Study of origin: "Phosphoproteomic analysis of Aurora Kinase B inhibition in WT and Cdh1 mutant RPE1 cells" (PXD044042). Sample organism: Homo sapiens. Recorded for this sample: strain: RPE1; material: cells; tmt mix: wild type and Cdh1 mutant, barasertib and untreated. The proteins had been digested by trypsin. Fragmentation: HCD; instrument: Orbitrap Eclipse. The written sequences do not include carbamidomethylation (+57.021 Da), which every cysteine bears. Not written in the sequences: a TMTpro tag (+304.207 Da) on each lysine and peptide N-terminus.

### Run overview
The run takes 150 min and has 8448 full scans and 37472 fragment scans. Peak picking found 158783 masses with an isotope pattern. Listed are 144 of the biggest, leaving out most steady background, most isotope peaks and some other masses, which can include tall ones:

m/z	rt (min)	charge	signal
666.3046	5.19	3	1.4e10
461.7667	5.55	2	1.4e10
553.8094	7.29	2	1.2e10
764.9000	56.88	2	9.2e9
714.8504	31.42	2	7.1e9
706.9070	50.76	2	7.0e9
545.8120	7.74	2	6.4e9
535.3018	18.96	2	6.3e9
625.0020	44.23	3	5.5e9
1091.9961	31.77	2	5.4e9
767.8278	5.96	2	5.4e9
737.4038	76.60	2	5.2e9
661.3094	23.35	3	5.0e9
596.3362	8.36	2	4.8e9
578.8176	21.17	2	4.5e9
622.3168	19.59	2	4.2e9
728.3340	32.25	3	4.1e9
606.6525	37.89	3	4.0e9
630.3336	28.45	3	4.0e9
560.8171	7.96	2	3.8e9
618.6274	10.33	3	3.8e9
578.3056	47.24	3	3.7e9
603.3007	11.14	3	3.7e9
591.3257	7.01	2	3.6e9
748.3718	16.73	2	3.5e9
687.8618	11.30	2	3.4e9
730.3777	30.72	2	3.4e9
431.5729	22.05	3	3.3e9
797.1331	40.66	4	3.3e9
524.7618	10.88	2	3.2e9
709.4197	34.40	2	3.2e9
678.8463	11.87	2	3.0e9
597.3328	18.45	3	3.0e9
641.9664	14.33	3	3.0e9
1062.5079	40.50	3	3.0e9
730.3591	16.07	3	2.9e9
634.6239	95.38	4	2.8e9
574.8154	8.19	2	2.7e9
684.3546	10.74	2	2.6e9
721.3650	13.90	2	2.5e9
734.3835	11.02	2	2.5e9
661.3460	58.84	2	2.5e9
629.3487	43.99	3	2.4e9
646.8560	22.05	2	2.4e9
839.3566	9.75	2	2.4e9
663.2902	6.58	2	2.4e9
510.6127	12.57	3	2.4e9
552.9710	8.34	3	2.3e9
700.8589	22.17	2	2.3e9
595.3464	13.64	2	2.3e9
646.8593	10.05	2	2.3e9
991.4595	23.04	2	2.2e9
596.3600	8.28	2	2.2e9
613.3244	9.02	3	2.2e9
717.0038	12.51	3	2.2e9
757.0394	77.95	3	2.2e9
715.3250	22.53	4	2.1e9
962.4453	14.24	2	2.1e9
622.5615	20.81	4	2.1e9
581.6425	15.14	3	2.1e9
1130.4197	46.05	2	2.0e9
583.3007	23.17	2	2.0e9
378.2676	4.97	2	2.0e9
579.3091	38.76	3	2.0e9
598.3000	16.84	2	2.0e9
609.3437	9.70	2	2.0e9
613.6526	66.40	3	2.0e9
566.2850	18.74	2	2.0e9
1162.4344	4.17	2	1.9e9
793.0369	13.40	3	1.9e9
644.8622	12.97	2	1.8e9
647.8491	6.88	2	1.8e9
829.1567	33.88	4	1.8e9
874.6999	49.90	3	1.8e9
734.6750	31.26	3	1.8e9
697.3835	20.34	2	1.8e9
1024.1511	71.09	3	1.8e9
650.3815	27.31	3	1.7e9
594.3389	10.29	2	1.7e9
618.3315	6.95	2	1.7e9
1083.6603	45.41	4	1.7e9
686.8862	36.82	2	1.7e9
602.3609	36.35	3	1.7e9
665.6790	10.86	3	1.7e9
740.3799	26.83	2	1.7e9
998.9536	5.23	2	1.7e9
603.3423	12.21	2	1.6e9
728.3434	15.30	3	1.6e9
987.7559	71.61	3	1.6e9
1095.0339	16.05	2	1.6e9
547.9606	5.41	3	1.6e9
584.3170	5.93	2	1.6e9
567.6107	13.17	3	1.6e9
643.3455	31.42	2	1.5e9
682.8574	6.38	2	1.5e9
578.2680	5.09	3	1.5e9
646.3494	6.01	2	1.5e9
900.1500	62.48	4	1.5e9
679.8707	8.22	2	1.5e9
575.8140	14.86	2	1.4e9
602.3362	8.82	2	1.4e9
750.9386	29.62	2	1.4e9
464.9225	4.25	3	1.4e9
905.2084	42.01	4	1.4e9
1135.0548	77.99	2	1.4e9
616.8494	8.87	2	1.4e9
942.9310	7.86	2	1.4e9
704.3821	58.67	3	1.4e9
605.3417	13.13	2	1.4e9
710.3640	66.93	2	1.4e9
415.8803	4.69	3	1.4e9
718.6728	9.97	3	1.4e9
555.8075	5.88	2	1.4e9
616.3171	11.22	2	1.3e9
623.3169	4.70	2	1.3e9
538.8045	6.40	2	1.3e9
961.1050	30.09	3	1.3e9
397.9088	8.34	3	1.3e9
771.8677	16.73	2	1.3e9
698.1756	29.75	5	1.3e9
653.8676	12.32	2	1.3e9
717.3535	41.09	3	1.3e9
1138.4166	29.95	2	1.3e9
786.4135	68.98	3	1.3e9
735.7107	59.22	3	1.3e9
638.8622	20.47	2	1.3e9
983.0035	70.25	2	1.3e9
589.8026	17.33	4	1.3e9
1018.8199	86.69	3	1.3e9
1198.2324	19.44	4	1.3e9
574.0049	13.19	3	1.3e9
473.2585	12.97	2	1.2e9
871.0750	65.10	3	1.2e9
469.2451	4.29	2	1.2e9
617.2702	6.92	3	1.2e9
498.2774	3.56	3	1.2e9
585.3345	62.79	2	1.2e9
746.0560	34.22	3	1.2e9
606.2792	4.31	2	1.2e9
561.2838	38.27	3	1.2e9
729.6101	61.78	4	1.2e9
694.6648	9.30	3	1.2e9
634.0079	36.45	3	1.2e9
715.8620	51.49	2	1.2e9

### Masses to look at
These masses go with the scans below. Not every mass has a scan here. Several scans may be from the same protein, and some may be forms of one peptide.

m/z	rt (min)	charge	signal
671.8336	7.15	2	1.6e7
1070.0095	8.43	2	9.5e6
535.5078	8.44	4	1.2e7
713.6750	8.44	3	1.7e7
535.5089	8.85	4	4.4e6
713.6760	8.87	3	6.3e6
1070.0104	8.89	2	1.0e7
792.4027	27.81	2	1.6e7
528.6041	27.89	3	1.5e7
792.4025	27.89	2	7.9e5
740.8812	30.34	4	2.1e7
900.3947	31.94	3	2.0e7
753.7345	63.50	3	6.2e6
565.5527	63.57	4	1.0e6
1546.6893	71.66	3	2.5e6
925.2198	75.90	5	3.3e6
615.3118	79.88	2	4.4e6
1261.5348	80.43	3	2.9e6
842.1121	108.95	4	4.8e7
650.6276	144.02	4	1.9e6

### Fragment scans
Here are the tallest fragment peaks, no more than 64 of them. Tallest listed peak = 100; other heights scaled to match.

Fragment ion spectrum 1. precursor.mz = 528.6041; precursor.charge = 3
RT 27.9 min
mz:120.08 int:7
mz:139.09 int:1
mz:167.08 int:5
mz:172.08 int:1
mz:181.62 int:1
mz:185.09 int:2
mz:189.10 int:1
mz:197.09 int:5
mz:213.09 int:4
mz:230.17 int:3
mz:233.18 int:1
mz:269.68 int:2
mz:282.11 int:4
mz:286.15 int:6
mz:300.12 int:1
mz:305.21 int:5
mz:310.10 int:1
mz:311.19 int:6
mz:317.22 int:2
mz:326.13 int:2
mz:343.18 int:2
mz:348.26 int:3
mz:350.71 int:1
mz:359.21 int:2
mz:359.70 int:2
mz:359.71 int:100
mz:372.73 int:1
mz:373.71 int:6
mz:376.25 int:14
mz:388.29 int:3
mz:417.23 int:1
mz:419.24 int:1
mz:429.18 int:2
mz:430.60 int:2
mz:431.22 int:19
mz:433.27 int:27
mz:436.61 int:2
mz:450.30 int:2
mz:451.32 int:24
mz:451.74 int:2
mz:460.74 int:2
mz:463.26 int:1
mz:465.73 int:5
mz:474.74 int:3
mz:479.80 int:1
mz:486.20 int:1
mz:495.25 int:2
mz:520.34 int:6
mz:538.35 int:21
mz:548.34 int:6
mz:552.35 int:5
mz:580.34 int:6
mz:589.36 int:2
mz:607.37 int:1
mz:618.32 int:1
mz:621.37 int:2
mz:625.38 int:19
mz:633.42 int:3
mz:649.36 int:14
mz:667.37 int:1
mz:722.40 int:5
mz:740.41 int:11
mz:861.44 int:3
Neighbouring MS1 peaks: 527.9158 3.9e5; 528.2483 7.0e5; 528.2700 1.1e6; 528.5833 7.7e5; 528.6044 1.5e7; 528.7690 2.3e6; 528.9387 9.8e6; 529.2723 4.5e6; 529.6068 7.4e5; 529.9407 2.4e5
Candidate: AGFS[Phospho]PDSSK - 0.99
From: Mediator of RNA polymerase II transcription subunit 26 (MED26, O95402)
Fragment matches: {"451.32": "y(1)", "538.35": "y(2)", "269.68": "y(2)++", "625.38": "y(3)", "740.41": "y(4)", "419.24": "y(5)++", "376.25": "b(1)", "433.27": "b(2)", "580.34": "b(3)", "520.34": "y(2)-H2O", "607.37": "y(3)-H2O", "722.40": "y(4)-H2O", "649.36": "b(4)-H3PO4", "861.44": "b(6)-H3PO4", "348.26": "a(1)", "552.35": "a(3)", "185.09": "int PD-CO", "213.09": "int PD", "282.11": "int PDS-H2O", "300.12": "int PDS", "120.08": "Imm-F", "305.21": "whole tag"}

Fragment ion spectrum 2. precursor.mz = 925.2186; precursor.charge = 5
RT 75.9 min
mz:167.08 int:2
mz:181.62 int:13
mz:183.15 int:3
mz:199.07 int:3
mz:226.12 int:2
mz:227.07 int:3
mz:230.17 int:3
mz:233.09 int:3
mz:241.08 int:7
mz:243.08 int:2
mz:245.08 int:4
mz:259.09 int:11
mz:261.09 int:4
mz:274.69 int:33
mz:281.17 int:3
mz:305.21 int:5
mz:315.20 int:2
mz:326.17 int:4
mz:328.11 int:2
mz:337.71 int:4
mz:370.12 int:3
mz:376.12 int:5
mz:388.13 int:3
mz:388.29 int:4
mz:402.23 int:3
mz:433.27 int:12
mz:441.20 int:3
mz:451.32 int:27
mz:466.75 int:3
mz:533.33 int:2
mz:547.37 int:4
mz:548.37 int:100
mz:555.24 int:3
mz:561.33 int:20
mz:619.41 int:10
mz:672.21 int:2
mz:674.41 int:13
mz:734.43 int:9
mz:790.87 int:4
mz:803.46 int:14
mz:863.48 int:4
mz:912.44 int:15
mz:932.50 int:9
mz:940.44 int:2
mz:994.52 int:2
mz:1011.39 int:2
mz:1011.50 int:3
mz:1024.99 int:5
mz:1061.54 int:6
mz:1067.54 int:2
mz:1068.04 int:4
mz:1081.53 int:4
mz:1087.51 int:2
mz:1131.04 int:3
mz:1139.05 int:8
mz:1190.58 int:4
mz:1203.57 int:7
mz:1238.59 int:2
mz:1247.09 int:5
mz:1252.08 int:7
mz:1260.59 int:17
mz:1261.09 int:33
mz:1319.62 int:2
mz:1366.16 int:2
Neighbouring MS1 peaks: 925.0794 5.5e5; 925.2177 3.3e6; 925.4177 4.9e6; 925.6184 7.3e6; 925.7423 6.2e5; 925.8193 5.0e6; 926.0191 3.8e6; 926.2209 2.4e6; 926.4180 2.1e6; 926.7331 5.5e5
Candidate: QQLEEEEENFSRPQIDENPLDDNS[Phospho]EEEMEDAPK - 0.99
From: DnaJ homolog subfamily C member 21 (DNAJC21, Q5F1R6)
Fragment matches: {"451.32": "y(1)", "548.37": "y(2)", "274.69": "y(2)++", "619.41": "y(3)", "734.43": "y(4)", "863.48": "y(5)", "994.52": "y(6)", "433.27": "b(1)", "561.33": "b(2)", "674.41": "b(3)", "803.46": "b(4)", "932.50": "b(5)", "1061.54": "b(6)", "1190.58": "b(7)", "1319.62": "b(8)", "912.44": "b(12)++", "1024.99": "b(14)++", "1081.53": "b(15)++", "1139.05": "b(16)++", "1203.57": "b(17)++", "1260.59": "b(18)++", "1252.08": "b(18)-NH3++", "533.33": "a(2)", "226.12": "int PQ", "227.07": "int DE-H2O", "233.09": "int EM-CO", "241.08": "int EE-H2O", "243.08": "int EM-H2O", "245.08": "int DE", "259.09": "int EE", "261.09": "int EM", "326.17": "int PLD", "370.12": "int EEE-H2O", "376.12": "int MED", "388.13": "int EEE", "441.20": "int PLDD", "555.24": "int PLDDN", "305.21": "whole tag", "1261.09": "b(18)++ 13C"}

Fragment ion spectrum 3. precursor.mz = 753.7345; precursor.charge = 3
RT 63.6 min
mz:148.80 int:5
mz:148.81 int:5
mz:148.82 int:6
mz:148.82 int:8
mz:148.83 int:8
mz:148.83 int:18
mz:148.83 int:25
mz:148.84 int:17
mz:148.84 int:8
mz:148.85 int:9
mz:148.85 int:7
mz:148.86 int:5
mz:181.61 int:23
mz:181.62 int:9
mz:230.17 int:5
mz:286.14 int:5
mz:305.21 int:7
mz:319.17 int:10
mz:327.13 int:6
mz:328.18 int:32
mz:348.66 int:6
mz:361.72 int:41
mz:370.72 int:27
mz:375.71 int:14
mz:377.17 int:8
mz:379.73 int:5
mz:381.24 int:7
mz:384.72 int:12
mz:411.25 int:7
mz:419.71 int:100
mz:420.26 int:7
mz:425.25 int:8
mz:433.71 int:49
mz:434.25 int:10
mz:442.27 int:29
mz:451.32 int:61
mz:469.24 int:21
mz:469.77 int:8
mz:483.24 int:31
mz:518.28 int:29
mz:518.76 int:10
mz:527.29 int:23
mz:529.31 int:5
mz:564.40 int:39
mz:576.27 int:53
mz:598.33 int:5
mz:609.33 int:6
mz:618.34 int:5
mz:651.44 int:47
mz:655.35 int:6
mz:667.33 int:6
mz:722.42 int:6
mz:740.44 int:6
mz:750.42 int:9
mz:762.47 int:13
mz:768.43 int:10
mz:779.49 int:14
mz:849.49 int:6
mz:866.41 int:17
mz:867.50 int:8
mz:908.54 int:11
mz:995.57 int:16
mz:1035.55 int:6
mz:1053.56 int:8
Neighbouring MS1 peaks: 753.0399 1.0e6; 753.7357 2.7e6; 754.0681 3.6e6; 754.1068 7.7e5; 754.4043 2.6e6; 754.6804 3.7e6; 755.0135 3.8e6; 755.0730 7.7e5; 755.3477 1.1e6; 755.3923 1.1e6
Candidate: HSS[Phospho]GIVADLSEQSLK - 0.90; or HS[Phospho]SGIVADLSEQSLK - 0.10
Positional isomers that this scan does not fully resolve.
From: Protein phosphatase 1 regulatory subunit 7 (PPP1R7, Q15435)
Fragment matches (first sequence): {"451.32": "y(1)", "564.40": "y(2)", "651.44": "y(3)", "779.49": "y(4)", "908.54": "y(5)", "995.57": "y(6)", "442.27": "b(1)", "529.31": "b(2)", "348.66": "b(3)++", "377.17": "b(4)++", "866.41": "b(5)", "433.71": "b(5)++", "483.24": "b(6)++", "518.76": "b(7)++", "576.27": "b(8)++", "762.47": "y(4)-NH3", "381.24": "y(4)-H2O++", "598.33": "b(3)-H3PO4", "655.35": "b(4)-H3PO4", "328.18": "b(4)-H3PO4++", "768.43": "b(5)-H3PO4", "384.72": "b(5)-H3PO4++", "867.50": "b(6)-H3PO4", "434.25": "b(6)-H3PO4++", "469.77": "b(7)-H3PO4++", "1053.56": "b(8)-H3PO4", "527.29": "b(8)-H3PO4++", "667.33": "b(10)-H2O++", "286.14": "int VAD", "305.21": "whole tag"}

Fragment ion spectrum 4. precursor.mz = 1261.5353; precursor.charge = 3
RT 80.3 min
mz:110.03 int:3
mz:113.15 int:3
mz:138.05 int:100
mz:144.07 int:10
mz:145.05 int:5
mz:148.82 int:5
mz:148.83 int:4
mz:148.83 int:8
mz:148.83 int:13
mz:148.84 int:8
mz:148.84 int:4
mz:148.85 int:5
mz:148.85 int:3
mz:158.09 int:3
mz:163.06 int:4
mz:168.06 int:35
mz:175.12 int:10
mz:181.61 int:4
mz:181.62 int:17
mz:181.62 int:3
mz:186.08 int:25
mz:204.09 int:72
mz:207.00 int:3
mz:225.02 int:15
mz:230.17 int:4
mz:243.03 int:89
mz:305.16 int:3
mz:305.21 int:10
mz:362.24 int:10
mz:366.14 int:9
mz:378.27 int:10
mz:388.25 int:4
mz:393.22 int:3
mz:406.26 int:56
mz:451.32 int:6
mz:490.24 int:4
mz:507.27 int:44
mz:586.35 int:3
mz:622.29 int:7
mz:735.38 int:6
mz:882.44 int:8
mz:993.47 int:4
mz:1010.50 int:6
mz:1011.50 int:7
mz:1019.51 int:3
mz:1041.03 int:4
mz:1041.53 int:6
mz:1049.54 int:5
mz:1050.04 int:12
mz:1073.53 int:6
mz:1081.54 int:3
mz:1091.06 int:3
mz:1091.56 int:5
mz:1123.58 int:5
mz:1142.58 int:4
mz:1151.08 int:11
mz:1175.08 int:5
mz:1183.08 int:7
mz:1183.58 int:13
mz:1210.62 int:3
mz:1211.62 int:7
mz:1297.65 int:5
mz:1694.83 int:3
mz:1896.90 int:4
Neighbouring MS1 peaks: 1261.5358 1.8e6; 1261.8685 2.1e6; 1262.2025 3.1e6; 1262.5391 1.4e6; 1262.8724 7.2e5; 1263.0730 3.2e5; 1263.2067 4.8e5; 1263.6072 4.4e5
Candidate: not identified

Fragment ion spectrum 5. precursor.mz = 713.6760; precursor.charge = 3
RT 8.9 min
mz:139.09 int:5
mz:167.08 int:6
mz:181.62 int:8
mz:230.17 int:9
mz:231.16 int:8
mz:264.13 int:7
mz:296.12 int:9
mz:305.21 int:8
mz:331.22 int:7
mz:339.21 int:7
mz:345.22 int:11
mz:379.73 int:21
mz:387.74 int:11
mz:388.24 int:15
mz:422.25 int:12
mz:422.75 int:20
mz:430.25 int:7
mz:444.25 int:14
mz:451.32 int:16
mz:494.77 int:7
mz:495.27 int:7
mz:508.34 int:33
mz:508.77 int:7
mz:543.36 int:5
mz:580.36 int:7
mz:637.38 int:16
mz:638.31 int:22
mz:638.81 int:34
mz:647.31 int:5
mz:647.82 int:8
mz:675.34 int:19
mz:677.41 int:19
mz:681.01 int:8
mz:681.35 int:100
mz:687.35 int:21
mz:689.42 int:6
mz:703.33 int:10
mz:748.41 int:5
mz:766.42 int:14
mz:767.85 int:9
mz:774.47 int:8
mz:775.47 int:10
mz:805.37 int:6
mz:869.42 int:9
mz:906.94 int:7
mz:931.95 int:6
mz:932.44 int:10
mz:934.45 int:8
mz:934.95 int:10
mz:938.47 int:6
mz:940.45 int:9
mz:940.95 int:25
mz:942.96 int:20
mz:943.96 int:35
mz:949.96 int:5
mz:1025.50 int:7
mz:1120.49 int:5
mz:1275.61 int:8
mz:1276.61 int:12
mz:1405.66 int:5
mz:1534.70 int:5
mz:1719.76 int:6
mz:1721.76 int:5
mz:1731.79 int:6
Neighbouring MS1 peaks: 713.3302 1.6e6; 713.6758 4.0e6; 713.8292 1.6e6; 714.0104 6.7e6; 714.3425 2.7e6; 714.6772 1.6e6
Candidate: RVES[Phospho]EESGDEEGK - 0.99
From: Protein phosphatase 1 regulatory subunit 7 (PPP1R7, Q15435)
Fragment matches: {"451.32": "y(1)", "508.34": "y(2)", "637.38": "y(3)", "766.42": "y(4)", "938.47": "y(6)", "1025.50": "y(7)", "231.16": "b(1)++", "689.42": "b(3)", "345.22": "b(3)++", "748.41": "y(4)-H2O", "543.36": "b(2)-NH3", "379.73": "b(4)-H3PO4++", "444.25": "b(5)-H3PO4++", "508.77": "b(6)-H3PO4++", "1275.61": "b(9)-H3PO4", "638.31": "b(9)-H3PO4++", "681.01": "prec-H3PO4+++", "305.21": "whole tag", "638.81": "b(9)-H3PO4++ 13C", "1276.61": "b(9)-H3PO4 13C"}

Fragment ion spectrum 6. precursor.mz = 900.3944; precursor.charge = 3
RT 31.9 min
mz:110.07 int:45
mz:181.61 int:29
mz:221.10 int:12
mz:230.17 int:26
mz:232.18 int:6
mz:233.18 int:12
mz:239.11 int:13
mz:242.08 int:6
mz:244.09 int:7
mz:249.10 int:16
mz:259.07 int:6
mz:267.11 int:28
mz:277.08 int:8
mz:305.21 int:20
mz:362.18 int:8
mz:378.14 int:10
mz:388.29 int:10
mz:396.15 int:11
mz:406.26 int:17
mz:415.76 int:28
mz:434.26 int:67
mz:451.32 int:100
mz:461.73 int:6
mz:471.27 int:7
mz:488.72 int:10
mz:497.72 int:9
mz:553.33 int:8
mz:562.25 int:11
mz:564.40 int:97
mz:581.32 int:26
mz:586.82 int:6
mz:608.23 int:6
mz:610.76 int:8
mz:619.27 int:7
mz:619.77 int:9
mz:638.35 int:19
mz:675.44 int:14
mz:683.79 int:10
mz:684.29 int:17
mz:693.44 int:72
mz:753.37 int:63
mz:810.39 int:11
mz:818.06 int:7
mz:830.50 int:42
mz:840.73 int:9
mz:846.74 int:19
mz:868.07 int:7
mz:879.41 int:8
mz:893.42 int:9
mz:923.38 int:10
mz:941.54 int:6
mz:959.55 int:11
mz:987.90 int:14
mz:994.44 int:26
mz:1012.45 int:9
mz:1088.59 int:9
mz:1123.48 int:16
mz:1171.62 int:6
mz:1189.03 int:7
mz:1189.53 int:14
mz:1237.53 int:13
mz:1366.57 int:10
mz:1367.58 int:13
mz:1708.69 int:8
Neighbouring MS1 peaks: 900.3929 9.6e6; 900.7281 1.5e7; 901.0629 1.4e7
Candidate: EFGDGS[Phospho]DENEM[Oxidation]EEHELK - 0.99
From: DnaJ homolog subfamily C member 21 (DNAJC21, Q5F1R6)
Fragment matches: {"451.32": "y(1)", "564.40": "y(2)", "693.44": "y(3)", "830.50": "y(4)", "415.76": "y(4)++", "959.55": "y(5)", "1088.59": "y(6)", "434.26": "b(1)", "581.32": "b(2)", "638.35": "b(3)", "753.37": "b(4)", "810.39": "b(5)", "675.44": "y(3)-H2O", "941.54": "y(5)-H2O", "471.27": "y(5)-H2O++", "1171.62": "y(7)-CH4SO", "879.41": "b(6)-H3PO4", "994.44": "b(7)-H3PO4", "1123.48": "b(8)-H3PO4", "1237.53": "b(9)-H3PO4", "1366.57": "b(10)-H3PO4", "406.26": "a(1)", "553.33": "a(2)", "239.11": "int EH-CO", "244.09": "int EN", "249.10": "int EH-H2O", "259.07": "int EM[Oxidation]-H2O", "267.11": "int EH", "277.08": "int EM[Oxidation]", "378.14": "int EEH-H2O", "396.15": "int EEH", "110.07": "Imm-H", "305.21": "whole tag", "1367.58": "b(10)-H3PO4 13C"}

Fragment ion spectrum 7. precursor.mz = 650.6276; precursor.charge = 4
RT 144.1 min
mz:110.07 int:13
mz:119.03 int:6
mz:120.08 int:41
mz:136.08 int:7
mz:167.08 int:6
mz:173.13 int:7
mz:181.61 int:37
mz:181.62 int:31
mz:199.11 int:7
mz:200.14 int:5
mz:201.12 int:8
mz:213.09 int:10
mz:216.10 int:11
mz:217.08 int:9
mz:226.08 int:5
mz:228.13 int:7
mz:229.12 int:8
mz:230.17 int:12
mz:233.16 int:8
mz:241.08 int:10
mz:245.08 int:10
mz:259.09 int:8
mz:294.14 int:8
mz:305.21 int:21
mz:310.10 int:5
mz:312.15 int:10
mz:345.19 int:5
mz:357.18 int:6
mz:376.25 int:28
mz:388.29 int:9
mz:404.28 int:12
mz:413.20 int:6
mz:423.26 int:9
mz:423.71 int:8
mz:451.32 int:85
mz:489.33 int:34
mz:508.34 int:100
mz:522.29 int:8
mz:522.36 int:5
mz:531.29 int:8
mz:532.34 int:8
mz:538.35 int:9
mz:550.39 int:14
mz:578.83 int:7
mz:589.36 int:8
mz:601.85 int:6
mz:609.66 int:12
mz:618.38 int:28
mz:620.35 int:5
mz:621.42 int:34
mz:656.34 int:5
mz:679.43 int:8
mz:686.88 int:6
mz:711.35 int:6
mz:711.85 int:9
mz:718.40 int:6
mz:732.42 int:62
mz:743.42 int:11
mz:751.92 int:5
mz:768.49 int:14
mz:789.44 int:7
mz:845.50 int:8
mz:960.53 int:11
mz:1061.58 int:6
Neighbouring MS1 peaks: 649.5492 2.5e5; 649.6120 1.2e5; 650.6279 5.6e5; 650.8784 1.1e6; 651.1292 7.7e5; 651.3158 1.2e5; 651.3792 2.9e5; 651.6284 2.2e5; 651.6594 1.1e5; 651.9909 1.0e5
Candidate: AIENIDTLTNLESLFLGK - 0.99
From: Protein phosphatase 1 regulatory subunit 7 (PPP1R7, Q15435)
Fragment matches: {"451.32": "y(1)", "508.34": "y(2)", "621.42": "y(3)", "768.49": "y(4)", "376.25": "b(1)", "489.33": "b(2)", "618.38": "b(3)", "732.42": "b(4)", "845.50": "b(5)", "960.53": "b(6)", "1061.58": "b(7)", "173.13": "int SL-CO", "200.14": "int NI-CO", "201.12": "int SL", "216.10": "int TN", "217.08": "int DT", "228.13": "int NI", "229.12": "int ID", "357.18": "int IEN", "120.08": "Imm-F", "305.21": "whole tag"}

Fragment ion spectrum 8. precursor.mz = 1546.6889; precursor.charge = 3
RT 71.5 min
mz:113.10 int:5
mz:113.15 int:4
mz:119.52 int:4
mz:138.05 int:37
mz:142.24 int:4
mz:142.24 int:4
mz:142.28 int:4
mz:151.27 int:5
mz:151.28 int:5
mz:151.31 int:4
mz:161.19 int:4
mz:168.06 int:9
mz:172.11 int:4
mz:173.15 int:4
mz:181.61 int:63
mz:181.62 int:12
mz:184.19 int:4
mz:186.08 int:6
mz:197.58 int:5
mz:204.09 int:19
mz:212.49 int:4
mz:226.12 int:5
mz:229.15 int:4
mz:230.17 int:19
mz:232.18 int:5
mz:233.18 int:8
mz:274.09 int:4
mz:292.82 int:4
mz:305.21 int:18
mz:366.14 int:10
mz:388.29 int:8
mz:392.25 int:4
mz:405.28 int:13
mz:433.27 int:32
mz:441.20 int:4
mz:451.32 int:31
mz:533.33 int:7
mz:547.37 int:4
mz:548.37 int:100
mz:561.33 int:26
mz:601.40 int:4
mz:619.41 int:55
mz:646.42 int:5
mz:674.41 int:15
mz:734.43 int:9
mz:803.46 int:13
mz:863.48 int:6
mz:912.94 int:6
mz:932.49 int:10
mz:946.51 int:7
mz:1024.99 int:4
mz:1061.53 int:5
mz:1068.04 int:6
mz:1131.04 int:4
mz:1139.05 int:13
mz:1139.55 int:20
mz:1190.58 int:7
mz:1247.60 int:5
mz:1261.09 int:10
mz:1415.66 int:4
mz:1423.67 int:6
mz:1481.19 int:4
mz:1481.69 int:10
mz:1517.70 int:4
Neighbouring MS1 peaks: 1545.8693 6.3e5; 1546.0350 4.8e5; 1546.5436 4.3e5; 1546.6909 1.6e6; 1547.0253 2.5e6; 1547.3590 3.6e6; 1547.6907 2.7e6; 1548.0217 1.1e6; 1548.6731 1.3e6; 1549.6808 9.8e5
Compared with scan 2, the neutral mass is about 15.99 Da heavier. The peaks in common include scan 2's b(7), b(14)++, b(16)++, y(1), y(2), y(3), y(4) and y(5).
Candidate: QQLEEEEENFSRPQIDENPLDDNS[Phospho]EEEM[Oxidation]EDAPK - 0.90
From: DnaJ homolog subfamily C member 21 (DNAJC21, Q5F1R6)
Fragment matches: {"451.32": "y(1)", "548.37": "y(2)", "619.41": "y(3)", "734.43": "y(4)", "863.48": "y(5)", "1139.55": "y(7)", "433.27": "b(1)", "561.33": "b(2)", "674.41": "b(3)", "803.46": "b(4)", "932.49": "b(5)", "1061.53": "b(6)", "1190.58": "b(7)", "1024.99": "b(14)++", "1139.05": "b(16)++", "601.40": "y(3)-H2O", "946.51": "y(6)-CH4SO", "1415.66": "b(9)-H2O", "405.28": "a(1)", "533.33": "a(2)", "646.42": "a(3)", "226.12": "int PQ", "441.20": "int PLDD", "305.21": "whole tag"}

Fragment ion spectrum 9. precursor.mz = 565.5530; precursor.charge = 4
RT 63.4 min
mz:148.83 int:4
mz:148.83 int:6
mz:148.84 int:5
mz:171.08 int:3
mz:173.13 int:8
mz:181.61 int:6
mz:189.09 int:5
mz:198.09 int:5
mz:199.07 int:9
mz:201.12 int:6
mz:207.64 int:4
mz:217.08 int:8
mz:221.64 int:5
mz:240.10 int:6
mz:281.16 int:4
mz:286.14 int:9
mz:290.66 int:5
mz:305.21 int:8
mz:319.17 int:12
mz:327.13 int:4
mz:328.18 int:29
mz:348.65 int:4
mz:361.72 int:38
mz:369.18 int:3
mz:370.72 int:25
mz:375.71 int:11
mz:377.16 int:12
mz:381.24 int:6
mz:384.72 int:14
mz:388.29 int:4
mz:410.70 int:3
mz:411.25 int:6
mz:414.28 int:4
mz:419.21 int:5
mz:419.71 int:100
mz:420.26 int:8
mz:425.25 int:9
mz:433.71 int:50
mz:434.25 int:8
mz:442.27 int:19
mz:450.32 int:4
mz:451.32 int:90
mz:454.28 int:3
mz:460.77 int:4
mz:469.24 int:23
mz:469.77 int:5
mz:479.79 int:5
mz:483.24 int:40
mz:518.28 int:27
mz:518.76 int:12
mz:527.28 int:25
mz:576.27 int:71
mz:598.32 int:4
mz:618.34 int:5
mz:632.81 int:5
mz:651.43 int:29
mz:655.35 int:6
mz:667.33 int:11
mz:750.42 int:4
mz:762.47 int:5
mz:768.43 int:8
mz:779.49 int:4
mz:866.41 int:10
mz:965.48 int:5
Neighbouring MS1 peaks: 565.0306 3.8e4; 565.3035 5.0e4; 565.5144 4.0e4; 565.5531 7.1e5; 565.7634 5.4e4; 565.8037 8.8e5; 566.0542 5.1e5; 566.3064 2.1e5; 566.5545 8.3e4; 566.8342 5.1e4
The same neutral mass as scan 3, at another charge and at about the same time. Recurring here: that scan's b(5), b(5)++, b(6)++, b(7)++, b(8)++, y(1), y(3) and y(4).
Candidate: HSS[Phospho]GIVADLSEQSLK - 0.50; or HS[Phospho]SGIVADLSEQSLK - 0.50
Positional isomers that this scan does not fully resolve.
From: Protein phosphatase 1 regulatory subunit 7 (PPP1R7, Q15435)
Fragment matches (first sequence): {"451.32": "y(1)", "651.43": "y(3)", "779.49": "y(4)", "442.27": "b(1)", "221.64": "b(1)++", "348.65": "b(3)++", "377.16": "b(4)++", "866.41": "b(5)", "433.71": "b(5)++", "965.48": "b(6)", "483.24": "b(6)++", "518.76": "b(7)++", "576.27": "b(8)++", "632.81": "b(9)++", "762.47": "y(4)-NH3", "381.24": "y(4)-H2O++", "598.32": "b(3)-H3PO4", "655.35": "b(4)-H3PO4", "328.18": "b(4)-H3PO4++", "768.43": "b(5)-H3PO4", "384.72": "b(5)-H3PO4++", "434.25": "b(6)-H3PO4++", "469.77": "b(7)-H3PO4++", "527.28": "b(8)-H3PO4++", "667.33": "b(10)-H2O++", "414.28": "a(1)", "173.13": "int LS-CO", "189.09": "int SE-CO", "199.07": "int SE-H2O", "201.12": "int LS", "217.08": "int SE", "286.14": "int VAD", "305.21": "whole tag"}

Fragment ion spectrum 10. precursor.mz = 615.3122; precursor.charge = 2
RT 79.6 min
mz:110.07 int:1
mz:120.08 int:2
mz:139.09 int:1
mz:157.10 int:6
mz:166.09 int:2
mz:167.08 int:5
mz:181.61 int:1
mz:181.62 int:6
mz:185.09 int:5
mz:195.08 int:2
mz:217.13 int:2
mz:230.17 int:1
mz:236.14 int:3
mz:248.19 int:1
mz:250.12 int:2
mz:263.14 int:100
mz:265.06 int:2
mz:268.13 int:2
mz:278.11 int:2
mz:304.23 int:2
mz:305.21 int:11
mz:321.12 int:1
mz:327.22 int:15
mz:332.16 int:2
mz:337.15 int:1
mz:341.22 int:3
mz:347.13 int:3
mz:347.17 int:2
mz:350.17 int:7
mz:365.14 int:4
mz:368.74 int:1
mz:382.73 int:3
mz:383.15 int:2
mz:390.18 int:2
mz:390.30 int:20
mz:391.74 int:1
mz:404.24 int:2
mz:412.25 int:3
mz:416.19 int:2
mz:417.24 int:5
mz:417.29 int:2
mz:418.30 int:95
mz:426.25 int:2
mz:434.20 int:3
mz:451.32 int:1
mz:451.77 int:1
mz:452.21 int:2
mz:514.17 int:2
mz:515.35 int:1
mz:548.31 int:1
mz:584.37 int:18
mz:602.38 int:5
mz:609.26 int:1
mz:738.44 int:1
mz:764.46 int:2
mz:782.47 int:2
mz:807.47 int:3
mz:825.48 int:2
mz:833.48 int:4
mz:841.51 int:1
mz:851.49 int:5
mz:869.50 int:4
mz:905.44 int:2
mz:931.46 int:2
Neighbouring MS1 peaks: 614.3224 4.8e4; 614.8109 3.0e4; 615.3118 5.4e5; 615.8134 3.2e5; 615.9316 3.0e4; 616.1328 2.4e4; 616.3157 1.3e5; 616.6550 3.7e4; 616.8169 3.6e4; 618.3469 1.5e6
Candidate: no confident match

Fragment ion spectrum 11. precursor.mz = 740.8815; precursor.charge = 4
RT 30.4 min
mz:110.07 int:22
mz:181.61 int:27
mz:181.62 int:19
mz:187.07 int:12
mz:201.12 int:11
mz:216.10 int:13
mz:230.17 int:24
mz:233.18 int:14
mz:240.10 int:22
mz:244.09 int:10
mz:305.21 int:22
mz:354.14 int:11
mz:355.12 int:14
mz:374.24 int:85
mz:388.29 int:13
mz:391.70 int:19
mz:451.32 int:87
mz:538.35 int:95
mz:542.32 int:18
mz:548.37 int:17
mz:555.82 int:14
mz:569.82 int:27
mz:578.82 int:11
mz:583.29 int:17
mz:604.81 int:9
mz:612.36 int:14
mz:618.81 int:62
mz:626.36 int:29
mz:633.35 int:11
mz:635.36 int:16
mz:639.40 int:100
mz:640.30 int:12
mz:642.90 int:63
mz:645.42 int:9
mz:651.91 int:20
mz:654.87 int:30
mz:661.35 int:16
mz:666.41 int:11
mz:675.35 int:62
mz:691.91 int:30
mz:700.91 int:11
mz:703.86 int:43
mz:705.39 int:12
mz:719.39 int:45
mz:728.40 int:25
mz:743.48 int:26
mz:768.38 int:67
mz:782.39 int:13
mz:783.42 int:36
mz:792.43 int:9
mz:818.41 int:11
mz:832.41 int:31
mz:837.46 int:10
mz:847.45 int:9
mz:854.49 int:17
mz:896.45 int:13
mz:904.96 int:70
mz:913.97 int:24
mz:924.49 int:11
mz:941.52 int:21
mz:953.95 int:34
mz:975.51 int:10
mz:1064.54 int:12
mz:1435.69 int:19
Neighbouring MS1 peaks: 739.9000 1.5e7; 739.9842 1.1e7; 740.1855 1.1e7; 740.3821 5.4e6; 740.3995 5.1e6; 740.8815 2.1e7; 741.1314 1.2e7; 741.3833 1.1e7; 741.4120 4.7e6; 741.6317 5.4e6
Candidate: S[Phospho]PGRPTQGALGEQQDLSNTTSK - 0.99
From: Transcriptional activator GLI3 (GLI3, P10071)
Fragment matches: {"451.32": "y(1)", "538.35": "y(2)", "639.40": "y(3)", "854.49": "y(5)", "941.52": "y(6)", "782.39": "b(4)", "391.70": "b(4)++", "583.29": "b(8)++", "618.81": "b(9)++", "675.35": "b(10)++", "703.86": "b(11)++", "768.38": "b(12)++", "832.41": "b(13)++", "953.95": "b(15)++", "837.46": "y(5)-NH3", "924.49": "y(6)-NH3", "569.82": "b(9)-H3PO4++", "626.36": "b(10)-H3PO4++", "654.87": "b(11)-H3PO4++", "719.39": "b(12)-H3PO4++", "783.42": "b(13)-H3PO4++", "847.45": "b(14)-H3PO4++", "904.96": "b(15)-H3PO4++", "187.07": "int GE", "201.12": "int LS", "216.10": "int NT", "244.09": "int QD", "305.21": "whole tag"}

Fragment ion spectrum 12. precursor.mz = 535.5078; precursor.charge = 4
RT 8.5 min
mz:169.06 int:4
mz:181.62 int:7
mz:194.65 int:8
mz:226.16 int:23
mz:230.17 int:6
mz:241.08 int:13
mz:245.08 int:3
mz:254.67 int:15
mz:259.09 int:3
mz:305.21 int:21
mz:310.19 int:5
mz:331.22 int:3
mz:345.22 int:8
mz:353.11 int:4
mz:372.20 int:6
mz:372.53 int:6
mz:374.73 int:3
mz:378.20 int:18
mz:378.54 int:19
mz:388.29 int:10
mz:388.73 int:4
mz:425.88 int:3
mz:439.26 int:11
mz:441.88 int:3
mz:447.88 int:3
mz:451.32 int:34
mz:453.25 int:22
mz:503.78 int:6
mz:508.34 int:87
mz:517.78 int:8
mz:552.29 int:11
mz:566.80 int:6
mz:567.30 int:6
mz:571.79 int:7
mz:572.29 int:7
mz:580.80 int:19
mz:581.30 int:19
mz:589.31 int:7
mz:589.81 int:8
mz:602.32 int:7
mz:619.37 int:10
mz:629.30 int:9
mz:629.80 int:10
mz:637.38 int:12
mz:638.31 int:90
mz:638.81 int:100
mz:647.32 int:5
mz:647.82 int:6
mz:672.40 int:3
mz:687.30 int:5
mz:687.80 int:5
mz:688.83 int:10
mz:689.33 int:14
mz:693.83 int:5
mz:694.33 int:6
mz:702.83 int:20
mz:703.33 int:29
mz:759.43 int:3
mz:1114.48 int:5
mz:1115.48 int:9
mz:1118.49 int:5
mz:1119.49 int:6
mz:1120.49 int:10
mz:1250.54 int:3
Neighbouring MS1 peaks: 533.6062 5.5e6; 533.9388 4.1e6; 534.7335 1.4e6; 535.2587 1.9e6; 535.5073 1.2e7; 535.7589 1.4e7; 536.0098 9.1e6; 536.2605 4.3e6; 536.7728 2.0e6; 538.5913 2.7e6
Same neutral mass as scan 5, at another charge and at about the same time. A modification may sit on another residue here, which would move the fragments between the two sites. Shared peaks include that scan's b(3)++, y(1), y(2) and y(3).
Candidate: RVESEES[Phospho]GDEEGK - 0.99
From: Protein phosphatase 1 regulatory subunit 7 (PPP1R7, Q15435)
Fragment matches: {"451.32": "y(1)", "226.16": "y(1)++", "508.34": "y(2)", "254.67": "y(2)++", "637.38": "y(3)", "345.22": "b(3)++", "388.73": "b(4)++", "453.25": "b(5)++", "517.78": "b(6)++", "687.30": "b(9)++", "619.37": "y(3)-H2O", "310.19": "y(3)-H2O++", "672.40": "b(3)-NH3", "759.43": "b(4)-NH3", "552.29": "b(7)-H3PO4++", "580.80": "b(8)-H3PO4++", "638.31": "b(9)-H3PO4++", "702.83": "b(10)-H3PO4++", "241.08": "int EE-H2O", "245.08": "int DE", "259.09": "int EE", "305.21": "whole tag", "581.30": "b(8)-H3PO4++ 13C", "638.81": "b(9)-H3PO4++ 13C", "687.80": "b(9)++ 13C", "703.33": "b(10)-H3PO4++ 13C"}

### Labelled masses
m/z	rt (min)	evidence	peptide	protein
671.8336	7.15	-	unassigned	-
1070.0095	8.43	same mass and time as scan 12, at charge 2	RVESEES[Phospho]GDEEGK	PPP1R7
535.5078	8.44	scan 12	RVESEES[Phospho]GDEEGK	PPP1R7
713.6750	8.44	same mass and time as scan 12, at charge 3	RVESEES[Phospho]GDEEGK	PPP1R7
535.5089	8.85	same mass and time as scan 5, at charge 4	RVES[Phospho]EESGDEEGK	PPP1R7
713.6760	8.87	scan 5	RVES[Phospho]EESGDEEGK	PPP1R7
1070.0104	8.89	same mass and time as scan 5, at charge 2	RVES[Phospho]EESGDEEGK	PPP1R7
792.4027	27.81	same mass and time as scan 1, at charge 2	AGFS[Phospho]PDSSK	MED26
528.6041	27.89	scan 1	AGFS[Phospho]PDSSK	MED26
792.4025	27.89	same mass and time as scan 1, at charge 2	AGFS[Phospho]PDSSK	MED26
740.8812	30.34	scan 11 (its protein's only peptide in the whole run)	S[Phospho]PGRPTQGALGEQQDLSNTTSK	GLI3 (rests on one peptide)
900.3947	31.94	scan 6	EFGDGS[Phospho]DENEM[Oxidation]EEHELK	DNAJC21
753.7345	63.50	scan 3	HSS[Phospho]GIVADLSEQSLK (site uncertain)	PPP1R7
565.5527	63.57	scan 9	HSS[Phospho]GIVADLSEQSLK (site uncertain)	PPP1R7
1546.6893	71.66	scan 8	QQLEEEEENFSRPQIDENPLDDNS[Phospho]EEEM[Oxidation]EDAPK	DNAJC21
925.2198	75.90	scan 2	QQLEEEEENFSRPQIDENPLDDNS[Phospho]EEEMEDAPK	DNAJC21
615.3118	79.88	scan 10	unassigned	-
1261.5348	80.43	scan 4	unassigned	-
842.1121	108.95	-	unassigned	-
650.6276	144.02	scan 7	AIENIDTLTNLESLFLGK	PPP1R7

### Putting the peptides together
- Scans 2, 6 and 8: 2 peptides of DnaJ homolog subfamily C member 21 (DNAJC21, Q5F1R6). These scans cover residues 278-294 and 347-379 of its 531 residues.
- Scans 3, 5, 7, 9 and 12: 3 peptides of Protein phosphatase 1 regulatory subunit 7 (PPP1R7, Q15435). These scans cover residues 21-33, 35-49 and 200-217 of its 360 residues.